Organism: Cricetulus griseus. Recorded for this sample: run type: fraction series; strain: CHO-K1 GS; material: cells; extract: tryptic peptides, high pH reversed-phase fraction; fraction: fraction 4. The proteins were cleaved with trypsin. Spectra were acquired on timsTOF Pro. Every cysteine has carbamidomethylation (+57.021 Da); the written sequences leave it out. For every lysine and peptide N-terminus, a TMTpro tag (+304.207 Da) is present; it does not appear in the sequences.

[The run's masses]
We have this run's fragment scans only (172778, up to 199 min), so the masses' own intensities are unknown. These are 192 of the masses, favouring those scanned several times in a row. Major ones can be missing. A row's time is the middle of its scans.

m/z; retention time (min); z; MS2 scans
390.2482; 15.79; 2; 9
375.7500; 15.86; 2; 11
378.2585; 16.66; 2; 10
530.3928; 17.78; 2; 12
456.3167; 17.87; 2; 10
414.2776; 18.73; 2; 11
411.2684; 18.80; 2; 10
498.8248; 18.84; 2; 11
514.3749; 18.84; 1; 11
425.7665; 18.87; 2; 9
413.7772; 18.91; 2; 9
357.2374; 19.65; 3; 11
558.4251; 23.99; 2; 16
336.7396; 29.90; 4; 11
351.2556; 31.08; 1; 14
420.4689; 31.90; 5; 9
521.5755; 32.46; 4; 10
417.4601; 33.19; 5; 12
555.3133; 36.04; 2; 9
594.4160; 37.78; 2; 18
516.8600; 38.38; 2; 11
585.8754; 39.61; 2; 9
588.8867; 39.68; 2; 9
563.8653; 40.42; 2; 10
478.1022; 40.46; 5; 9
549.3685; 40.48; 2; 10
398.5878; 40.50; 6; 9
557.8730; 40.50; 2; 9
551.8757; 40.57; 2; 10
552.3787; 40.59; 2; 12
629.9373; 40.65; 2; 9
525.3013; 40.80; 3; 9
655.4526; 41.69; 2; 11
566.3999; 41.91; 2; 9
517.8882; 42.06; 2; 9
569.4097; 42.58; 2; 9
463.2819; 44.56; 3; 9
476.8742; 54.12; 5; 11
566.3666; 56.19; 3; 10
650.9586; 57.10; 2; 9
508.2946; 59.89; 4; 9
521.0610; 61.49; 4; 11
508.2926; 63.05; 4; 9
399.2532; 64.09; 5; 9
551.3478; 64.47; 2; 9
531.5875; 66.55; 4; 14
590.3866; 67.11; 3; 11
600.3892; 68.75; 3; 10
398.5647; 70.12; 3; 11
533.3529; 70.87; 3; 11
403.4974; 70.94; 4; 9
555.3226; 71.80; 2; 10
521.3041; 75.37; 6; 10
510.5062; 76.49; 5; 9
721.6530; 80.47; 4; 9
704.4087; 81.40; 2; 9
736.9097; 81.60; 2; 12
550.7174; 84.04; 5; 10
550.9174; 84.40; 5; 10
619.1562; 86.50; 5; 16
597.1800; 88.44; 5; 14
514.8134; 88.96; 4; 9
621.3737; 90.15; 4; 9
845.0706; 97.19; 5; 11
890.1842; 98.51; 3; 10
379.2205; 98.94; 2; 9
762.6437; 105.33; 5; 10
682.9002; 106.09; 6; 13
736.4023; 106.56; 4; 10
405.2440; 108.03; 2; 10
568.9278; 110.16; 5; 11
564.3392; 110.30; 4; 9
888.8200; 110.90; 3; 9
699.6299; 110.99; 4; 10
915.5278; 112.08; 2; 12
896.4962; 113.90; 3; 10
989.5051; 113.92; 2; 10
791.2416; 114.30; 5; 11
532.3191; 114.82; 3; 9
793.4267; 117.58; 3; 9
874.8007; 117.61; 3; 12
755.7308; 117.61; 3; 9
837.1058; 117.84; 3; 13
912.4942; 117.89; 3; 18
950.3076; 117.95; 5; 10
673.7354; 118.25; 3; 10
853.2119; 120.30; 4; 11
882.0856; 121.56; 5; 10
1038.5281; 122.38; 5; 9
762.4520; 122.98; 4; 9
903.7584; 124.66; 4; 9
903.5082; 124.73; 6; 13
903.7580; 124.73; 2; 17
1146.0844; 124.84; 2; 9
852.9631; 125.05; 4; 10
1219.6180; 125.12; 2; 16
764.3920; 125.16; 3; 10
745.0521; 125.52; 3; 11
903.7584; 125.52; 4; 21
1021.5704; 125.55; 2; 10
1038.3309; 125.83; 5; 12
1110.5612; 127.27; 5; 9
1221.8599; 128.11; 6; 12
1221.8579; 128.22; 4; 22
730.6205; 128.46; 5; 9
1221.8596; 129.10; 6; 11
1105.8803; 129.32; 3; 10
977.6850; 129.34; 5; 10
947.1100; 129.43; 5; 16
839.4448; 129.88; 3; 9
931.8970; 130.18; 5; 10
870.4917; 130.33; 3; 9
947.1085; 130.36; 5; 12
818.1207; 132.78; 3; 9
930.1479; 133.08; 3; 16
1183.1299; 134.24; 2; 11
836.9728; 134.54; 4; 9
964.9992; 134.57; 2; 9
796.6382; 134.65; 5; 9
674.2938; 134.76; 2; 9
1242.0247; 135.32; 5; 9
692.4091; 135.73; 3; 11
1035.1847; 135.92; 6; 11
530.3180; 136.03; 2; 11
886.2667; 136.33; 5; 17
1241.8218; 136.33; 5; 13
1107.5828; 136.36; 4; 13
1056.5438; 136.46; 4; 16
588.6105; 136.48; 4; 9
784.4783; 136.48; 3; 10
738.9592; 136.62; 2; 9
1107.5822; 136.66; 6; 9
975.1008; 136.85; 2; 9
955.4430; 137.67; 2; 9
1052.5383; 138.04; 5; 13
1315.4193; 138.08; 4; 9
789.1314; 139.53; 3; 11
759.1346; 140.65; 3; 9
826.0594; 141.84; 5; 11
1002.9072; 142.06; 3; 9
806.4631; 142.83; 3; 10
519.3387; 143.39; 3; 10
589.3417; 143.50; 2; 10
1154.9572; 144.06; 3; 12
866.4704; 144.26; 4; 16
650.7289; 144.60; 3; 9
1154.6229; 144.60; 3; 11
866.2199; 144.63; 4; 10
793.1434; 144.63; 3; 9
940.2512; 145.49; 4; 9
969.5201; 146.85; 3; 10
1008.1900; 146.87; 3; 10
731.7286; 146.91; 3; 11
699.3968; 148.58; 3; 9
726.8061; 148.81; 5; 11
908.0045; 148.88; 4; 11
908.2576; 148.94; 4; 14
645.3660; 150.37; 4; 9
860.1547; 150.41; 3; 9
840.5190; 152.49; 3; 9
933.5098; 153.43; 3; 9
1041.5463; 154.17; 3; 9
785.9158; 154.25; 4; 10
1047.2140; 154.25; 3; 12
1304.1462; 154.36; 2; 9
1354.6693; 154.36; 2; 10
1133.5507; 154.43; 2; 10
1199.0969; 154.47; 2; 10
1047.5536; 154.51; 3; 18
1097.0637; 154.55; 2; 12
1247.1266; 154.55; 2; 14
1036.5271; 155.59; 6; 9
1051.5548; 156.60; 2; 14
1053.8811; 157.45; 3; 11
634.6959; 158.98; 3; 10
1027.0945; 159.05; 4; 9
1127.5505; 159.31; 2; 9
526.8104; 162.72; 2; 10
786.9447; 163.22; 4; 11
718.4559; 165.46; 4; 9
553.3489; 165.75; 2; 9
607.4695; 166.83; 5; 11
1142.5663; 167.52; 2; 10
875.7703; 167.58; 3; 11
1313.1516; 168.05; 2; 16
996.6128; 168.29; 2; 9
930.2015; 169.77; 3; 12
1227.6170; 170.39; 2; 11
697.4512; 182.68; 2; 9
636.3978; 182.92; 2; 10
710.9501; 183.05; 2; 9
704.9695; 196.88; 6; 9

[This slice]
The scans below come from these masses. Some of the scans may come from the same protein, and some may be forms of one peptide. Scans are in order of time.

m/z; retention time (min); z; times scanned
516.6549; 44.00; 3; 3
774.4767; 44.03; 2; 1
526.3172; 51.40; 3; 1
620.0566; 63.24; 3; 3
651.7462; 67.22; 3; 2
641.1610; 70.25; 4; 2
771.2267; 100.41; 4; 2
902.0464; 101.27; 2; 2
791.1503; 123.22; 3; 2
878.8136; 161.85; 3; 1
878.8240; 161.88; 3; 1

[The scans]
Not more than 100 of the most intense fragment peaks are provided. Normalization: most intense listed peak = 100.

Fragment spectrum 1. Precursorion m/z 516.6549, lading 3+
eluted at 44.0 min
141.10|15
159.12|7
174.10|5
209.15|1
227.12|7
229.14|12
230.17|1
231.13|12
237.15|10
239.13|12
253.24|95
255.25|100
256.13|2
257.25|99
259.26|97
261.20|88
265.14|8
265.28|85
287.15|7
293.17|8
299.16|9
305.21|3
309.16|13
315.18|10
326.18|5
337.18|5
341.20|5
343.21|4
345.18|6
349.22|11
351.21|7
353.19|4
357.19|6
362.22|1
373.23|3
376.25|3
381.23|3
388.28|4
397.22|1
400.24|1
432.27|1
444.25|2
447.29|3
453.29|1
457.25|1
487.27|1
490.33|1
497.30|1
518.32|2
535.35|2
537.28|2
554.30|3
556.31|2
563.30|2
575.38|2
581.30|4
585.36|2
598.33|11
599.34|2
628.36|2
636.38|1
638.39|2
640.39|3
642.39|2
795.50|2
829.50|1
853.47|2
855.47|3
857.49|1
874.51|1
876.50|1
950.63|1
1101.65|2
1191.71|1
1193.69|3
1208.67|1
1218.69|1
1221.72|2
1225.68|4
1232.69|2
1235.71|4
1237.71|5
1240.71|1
Candidates, best first:
1. AAAKPGTPAR: fairly high, 90%
Identified fragments: {"cleaved tag": 305.21, "y3-NH3": 326.18, "y3": 343.21, "b1": 376.25, "y4": 444.25, "b2": 447.29, "a3": 490.33, "b3": 518.32, "y6-NH3": 581.30, "y6": 598.33, "b4": 950.63, "y8": 1101.65}

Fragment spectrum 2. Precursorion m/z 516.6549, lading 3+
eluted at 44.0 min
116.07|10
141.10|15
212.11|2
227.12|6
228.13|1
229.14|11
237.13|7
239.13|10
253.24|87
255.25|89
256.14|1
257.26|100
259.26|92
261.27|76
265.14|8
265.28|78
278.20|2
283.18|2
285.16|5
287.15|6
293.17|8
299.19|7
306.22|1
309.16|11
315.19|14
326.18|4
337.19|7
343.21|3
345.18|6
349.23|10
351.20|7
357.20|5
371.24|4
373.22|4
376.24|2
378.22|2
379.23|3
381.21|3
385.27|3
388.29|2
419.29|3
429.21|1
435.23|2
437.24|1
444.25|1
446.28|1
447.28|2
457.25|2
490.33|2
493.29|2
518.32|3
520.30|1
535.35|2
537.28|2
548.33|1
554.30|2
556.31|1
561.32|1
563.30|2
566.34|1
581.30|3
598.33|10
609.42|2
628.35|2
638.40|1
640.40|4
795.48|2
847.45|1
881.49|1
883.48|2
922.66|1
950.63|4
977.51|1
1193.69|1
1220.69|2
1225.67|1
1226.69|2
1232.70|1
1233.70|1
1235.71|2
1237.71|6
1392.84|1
The same precursor as scan 1 and at about the same time. Shared peaks include that scan's b1, b2, b3, b4, y3, y4 and y6.
Candidates, best first:
1. AAAKPGTPAR: fairly high, 90%
Identified fragments: {"y3-NH3": 326.18, "y3": 343.21, "b1": 376.24, "a2": 419.29, "y4": 444.25, "b2": 447.28, "a3": 490.33, "b3": 518.32, "y6-NH3": 581.30, "y6": 598.33, "b4": 950.63}

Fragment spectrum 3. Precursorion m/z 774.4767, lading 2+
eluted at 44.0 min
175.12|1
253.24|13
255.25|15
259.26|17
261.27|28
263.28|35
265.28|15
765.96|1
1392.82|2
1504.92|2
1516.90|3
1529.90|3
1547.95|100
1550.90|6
Candidates, best first:
1. AAAKPGTPAR: low, 60%
2. other: low, 40%
Identified fragments: {"y1": 175.12, "p-NH3++": 765.96, "p": 1547.95}

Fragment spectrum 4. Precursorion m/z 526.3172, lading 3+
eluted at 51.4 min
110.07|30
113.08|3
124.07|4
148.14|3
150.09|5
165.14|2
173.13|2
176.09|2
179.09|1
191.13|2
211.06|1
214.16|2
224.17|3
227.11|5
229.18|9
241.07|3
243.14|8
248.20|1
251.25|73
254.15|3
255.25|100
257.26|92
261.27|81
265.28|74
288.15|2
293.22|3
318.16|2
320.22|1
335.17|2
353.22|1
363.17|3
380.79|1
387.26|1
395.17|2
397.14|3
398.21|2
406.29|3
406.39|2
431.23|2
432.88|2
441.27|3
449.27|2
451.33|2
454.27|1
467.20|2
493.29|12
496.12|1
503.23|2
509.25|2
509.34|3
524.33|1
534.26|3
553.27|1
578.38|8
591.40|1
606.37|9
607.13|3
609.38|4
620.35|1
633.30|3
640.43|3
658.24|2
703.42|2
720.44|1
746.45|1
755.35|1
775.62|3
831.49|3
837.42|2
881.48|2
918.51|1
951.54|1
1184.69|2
Candidates, best first:
1. TSLPQHTGK: fairly high, 90%
Identified fragments: {"imm H": 110.07, "b2": 493.29, "a3": 578.38, "b3": 606.37, "y3": 609.38, "b4": 703.42, "y4": 746.45, "b5": 831.49, "b6-NH3": 951.54}

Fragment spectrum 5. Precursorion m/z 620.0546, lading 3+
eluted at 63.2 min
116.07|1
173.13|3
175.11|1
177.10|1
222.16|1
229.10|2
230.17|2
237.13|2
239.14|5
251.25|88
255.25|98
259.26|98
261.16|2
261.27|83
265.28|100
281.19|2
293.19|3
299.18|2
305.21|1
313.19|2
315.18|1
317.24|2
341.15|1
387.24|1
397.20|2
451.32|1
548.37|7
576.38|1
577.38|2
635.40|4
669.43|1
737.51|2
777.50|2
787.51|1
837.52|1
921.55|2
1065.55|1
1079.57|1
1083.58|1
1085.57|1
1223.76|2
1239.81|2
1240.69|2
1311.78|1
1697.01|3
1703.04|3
Candidates, best first:
1. KSLGTQSPK: fairly high, 90%
Identified fragments: {"cleaved tag": 305.21, "y1": 451.32, "y2": 548.37, "y3": 635.40, "b1": 737.51, "b6": 1223.76}

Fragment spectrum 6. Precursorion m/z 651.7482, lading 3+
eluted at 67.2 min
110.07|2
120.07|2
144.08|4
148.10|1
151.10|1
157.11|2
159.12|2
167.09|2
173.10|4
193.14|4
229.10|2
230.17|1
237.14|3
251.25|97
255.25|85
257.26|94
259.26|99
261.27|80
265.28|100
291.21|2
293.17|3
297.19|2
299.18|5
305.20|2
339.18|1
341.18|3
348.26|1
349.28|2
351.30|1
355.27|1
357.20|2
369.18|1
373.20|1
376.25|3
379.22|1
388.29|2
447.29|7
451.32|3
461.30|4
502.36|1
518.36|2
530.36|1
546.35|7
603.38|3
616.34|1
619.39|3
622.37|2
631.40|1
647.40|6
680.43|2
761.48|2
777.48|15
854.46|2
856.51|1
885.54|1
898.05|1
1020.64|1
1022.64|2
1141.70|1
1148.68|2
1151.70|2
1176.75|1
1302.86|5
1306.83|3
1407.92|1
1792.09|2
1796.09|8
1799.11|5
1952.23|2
Candidates, best first:
1. AAVTPKPSAAK: fairly high, 90%
Identified fragments: {"a1": 348.26, "b1": 376.25, "b2": 447.29, "y1": 451.32, "a3": 518.36, "b3": 546.35, "b4": 647.40, "y4": 680.43, "y5": 777.48, "b6": 1176.75, "y7": 1306.83}

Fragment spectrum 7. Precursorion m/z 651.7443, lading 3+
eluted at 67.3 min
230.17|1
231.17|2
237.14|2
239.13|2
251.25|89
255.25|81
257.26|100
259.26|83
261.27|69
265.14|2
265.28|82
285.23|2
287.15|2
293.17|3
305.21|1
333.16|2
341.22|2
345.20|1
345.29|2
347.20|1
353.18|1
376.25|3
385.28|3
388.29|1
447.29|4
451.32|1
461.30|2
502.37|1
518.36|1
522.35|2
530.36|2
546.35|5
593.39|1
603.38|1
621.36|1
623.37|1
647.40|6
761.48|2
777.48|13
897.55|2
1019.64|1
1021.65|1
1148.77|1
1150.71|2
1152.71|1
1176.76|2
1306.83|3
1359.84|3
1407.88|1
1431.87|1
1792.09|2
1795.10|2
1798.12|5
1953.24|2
The same precursor as scan 6 and at about the same time. The peaks in common include that scan's b1, b2, b3, b4, b6, y1, y5 and y7.
Candidates, best first:
1. AAVTPKPSAAK: fairly high, 90%
Identified fragments: {"cleaved tag": 305.21, "b1": 376.25, "b2": 447.29, "y1": 451.32, "a3": 518.36, "y2": 522.35, "b3": 546.35, "y3": 593.39, "b4": 647.40, "y5": 777.48, "a6": 1148.77, "b6": 1176.76, "y7": 1306.83, "y8": 1407.88, "b9": 1431.87, "p": 1953.24}

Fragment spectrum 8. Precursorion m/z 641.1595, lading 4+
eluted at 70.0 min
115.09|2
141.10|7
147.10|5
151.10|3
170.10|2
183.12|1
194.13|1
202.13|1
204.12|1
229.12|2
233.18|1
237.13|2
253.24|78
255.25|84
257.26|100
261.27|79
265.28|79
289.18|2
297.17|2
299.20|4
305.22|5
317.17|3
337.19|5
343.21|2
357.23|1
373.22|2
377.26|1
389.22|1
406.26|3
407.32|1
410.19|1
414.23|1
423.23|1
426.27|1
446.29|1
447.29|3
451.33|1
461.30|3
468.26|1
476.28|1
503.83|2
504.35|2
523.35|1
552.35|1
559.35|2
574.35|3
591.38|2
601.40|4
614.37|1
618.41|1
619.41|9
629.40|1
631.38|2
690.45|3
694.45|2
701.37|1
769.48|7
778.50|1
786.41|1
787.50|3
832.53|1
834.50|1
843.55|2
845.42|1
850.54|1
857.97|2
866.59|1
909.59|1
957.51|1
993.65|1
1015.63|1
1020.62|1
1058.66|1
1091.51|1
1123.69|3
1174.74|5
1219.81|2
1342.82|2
Candidates, best first:
1. TPAKPAPAKPAPAK: fairly high, 90%
Identified fragments: {"b1": 406.26, "y1": 451.33, "b4++": 503.83, "b5++": 552.35, "b3": 574.35, "y3-H2O": 601.40, "y3": 619.41, "y4": 690.45, "y8++": 694.45, "y10++": 778.50, "y5": 787.50, "b6": 1174.74, "y6": 1219.81, "b8": 1342.82}

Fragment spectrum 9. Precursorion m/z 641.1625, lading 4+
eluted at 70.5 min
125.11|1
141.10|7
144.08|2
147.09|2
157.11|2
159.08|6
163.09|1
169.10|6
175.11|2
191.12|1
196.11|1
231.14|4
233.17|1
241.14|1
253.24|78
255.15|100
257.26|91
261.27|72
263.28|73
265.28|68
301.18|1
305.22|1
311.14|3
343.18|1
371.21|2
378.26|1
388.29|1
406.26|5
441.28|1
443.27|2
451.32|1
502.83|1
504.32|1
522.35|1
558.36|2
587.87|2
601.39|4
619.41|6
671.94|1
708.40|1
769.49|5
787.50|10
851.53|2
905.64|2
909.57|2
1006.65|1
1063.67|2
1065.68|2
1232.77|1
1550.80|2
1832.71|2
The same precursor as scan 8 and at about the same time. The peaks in common include that scan's b1, y1, y3 and y5.
Candidates, best first:
1. TPAKPAPAKPAPAK: fairly high, 90%
Identified fragments: {"a1": 378.26, "b1": 406.26, "y1": 451.32, "y2": 522.35, "b6++": 587.87, "y3-H2O": 601.39, "y3": 619.41, "y5": 787.50, "b4": 1006.65}

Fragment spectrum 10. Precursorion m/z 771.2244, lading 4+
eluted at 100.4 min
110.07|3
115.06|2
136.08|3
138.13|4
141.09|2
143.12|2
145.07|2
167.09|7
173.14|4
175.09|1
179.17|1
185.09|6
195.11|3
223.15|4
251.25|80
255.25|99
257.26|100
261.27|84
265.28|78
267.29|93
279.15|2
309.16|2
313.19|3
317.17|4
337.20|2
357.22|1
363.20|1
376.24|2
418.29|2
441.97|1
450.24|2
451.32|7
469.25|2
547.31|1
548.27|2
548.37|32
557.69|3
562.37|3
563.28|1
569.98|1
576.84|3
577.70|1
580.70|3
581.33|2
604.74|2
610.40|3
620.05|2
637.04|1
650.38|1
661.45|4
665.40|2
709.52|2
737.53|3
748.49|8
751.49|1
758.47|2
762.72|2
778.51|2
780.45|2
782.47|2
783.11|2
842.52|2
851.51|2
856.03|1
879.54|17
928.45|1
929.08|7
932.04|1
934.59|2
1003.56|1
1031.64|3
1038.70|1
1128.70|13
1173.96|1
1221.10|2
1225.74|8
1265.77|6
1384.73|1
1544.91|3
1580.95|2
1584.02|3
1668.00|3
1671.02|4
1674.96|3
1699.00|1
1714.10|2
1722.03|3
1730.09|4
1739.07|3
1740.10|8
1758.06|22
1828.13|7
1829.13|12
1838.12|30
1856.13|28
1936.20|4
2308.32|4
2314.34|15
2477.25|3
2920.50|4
Candidates, best first:
1. KKPGPYSSVPPPSVSLPK: high, 99%
Identified fragments: {"imm Y": 136.08, "b4+++": 441.97, "y1": 451.32, "y2": 548.37, "b7+++": 557.69, "y3": 661.45, "a1": 709.52, "y4": 748.49, "y17+++": 782.47, "b8++": 879.54, "b9++": 929.08, "y6": 934.59, "y7": 1031.64, "y8": 1128.70, "y9": 1225.74, "b6": 1584.02, "b7": 1671.02, "b8": 1758.06, "b10-H2O": 1936.20}

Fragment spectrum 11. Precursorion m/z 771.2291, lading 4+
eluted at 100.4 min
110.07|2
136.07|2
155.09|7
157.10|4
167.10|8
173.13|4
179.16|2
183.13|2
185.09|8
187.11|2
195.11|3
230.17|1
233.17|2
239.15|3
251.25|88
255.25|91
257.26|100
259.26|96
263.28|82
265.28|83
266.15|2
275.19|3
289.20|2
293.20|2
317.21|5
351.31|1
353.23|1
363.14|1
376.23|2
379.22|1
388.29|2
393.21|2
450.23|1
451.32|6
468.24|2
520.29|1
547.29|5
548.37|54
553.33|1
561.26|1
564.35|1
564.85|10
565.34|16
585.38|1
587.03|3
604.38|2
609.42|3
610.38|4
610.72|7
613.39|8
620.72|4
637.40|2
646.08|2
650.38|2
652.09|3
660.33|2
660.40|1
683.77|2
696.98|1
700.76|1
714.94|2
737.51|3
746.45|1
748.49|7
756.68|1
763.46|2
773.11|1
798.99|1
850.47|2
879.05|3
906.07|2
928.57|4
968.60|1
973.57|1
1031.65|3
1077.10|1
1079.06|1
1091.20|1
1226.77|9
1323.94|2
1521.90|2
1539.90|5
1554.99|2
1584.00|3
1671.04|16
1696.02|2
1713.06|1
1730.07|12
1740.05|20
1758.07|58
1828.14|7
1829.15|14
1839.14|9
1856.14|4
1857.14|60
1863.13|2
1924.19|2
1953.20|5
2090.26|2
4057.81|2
Same precursor as scan 10 and at about the same time. Recurring here: that scan's b6, b7, b8, y1, y2, y4 and y7.
Candidates, best first:
1. KKPGPYSSVPPPSVSLPK: high, 99%
Identified fragments: {"imm Y": 136.07, "y1": 451.32, "y2": 548.37, "y8++": 564.85, "y9-H2O++": 604.38, "y9++": 613.39, "b1": 737.51, "y4": 748.49, "b10-H2O++": 968.60, "y7": 1031.65, "b6": 1584.00, "b7": 1671.04, "a8": 1730.07, "b8-H2O": 1740.05, "b8": 1758.07, "a9": 1829.15, "b9-H2O": 1839.14, "b9": 1857.14}

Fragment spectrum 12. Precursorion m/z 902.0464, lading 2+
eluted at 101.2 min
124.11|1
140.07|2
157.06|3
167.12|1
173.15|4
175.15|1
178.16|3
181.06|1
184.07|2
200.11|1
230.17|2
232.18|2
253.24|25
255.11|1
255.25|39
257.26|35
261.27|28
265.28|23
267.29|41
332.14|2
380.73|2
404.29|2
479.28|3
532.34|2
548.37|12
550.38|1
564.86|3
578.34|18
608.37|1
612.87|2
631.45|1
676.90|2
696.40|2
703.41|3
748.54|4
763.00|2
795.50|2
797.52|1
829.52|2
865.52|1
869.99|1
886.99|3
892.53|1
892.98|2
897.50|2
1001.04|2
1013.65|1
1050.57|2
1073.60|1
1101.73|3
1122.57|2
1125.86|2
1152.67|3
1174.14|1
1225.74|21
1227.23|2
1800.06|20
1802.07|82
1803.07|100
Candidates, best first: unassigned

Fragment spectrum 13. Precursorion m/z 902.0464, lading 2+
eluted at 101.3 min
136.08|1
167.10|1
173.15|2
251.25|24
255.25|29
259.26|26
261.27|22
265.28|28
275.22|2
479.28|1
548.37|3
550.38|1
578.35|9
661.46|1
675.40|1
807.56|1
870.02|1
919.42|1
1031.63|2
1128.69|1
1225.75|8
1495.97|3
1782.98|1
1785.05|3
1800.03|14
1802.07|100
Relative to scan 10, this peptide measures about 1278.79 Da lighter. Recurring here: that scan's y2, y3, y7, y8 and y9.
Candidates, best first:
1. SSVPPPSVSLPK: fairly high, 90%
Identified fragments: {"b2": 479.28, "y2": 548.37, "b3": 578.35, "y3": 661.46, "b4": 675.40, "y7": 1031.63, "y8": 1128.69, "y9": 1225.75}

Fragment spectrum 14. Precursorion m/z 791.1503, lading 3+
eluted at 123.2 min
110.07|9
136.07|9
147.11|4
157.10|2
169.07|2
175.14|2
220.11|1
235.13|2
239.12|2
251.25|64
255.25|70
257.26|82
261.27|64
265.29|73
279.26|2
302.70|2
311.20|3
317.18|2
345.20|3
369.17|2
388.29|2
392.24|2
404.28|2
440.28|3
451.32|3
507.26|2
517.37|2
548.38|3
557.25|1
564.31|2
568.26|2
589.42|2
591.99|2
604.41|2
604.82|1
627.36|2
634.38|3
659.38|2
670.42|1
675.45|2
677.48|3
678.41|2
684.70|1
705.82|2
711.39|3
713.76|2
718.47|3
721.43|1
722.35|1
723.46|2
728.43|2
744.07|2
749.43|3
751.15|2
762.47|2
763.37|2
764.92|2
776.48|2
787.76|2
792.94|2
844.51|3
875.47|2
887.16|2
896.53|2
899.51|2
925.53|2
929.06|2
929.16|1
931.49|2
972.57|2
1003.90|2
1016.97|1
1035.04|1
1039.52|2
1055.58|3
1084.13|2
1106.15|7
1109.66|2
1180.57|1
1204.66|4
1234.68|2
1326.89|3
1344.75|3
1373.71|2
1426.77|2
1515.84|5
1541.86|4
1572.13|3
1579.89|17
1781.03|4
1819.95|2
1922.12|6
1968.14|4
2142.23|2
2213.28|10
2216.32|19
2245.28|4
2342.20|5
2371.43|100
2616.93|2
Candidates, best first:
1. VLASGDNNRIPVIGPLK: low, 45%
2. other: low, 55%
Identified fragments: {"b1": 404.28, "y1": 451.32, "b2": 517.37, "b4": 675.45, "y4": 718.47, "b10": 1344.75, "y16": 1968.14, "p": 2371.43}

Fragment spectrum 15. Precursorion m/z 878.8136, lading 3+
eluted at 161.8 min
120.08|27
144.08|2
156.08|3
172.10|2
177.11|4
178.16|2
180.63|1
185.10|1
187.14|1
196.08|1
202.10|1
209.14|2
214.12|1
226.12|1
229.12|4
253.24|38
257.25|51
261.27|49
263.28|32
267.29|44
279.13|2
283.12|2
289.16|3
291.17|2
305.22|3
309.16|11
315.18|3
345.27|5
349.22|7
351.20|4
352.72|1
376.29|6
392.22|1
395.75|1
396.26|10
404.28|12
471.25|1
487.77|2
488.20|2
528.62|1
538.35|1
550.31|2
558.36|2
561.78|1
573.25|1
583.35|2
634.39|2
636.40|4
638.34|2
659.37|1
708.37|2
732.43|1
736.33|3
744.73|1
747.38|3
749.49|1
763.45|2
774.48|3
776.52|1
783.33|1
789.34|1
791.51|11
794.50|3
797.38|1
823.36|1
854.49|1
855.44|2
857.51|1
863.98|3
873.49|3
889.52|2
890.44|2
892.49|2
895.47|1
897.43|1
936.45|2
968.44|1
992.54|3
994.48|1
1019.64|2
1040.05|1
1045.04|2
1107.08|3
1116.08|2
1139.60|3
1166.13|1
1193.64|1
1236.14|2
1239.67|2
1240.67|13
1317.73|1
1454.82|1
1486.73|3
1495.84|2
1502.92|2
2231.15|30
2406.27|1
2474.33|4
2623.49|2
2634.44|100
Candidates, best first:
1. VPGFGETFSLEFLDPSKR: fairly high, 90%
Identified fragments: {"imm F": 120.08, "cleaved tag": 305.22, "a1": 376.29, "y4++": 396.26, "b1": 404.28, "b3": 558.36, "y4-NH3": 774.48, "y4": 791.51, "b6-H2O": 873.49, "b7": 992.54, "y17-H2O++": 1107.08, "b8": 1139.60, "p++": 1317.73, "y10": 1495.84, "p": 2634.44}

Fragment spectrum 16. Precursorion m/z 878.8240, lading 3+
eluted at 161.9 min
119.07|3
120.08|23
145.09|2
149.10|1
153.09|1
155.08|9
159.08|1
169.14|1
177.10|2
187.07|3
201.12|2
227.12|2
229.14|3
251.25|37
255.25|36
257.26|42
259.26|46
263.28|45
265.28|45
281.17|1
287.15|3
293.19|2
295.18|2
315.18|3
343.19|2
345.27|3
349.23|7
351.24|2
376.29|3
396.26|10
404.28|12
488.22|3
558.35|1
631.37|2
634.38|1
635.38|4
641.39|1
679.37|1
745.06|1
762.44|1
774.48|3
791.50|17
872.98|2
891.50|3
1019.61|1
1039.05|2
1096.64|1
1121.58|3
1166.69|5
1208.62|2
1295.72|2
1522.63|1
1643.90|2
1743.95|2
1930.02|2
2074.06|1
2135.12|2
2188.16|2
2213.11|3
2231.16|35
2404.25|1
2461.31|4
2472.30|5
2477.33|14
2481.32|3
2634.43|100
Same precursor as scan 15 and at about the same time. The peaks in common include that scan's b1, b3, y4 and y4++.
Candidates, best first:
1. VPGFGETFSLEFLDPSKR: high, 99%
Identified fragments: {"imm F": 120.08, "a1": 376.29, "y4++": 396.26, "b1": 404.28, "b3": 558.35, "b5": 762.44, "y4-NH3": 774.48, "y4": 791.50, "b6": 891.50, "y6": 1019.61, "y15++": 1039.05, "b8-H2O": 1121.58, "y7": 1166.69, "b9-H2O": 1208.62, "y8": 1295.72, "y12": 1743.95, "y14": 1930.02, "y17-H2O": 2213.11, "y17": 2231.16, "p": 2634.43}

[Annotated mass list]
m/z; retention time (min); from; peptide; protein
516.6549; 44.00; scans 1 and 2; AAAKPGTPAR; Nolc1
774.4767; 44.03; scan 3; AAAKPGTPAR (uncertain); Nolc1, if the peptide is right
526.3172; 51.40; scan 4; TSLPQHTGK; Nolc1
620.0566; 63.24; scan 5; KSLGTQSPK; Nolc1
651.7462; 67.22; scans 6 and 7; AAVTPKPSAAK; Nolc1
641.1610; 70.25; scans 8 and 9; TPAKPAPAKPAPAK; Nolc1
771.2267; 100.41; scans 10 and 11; KKPGPYSSVPPPSVSLPK; Nolc1
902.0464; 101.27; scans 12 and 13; SSVPPPSVSLPK; Nolc1
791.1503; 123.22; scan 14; VLASGDNNRIPVIGPLK (only a guess); Pla2g15, if the peptide is right
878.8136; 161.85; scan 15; VPGFGETFSLEFLDPSKR; Pla2g15
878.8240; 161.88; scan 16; VPGFGETFSLEFLDPSKR; Pla2g15

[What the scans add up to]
- Scans 1, 2, 4, 5, 6, 7, 8, 9, 10, 11 and 13: 7 peptides of Nucleolar and coiled-body phosphoprotein 1 isoform X1 (Nolc1, G3HXV5). These scans cover residues 113-121, 202-211, 292-318, 357-370 and 403-413 of its 699 residues. Scan 3 may belong here too.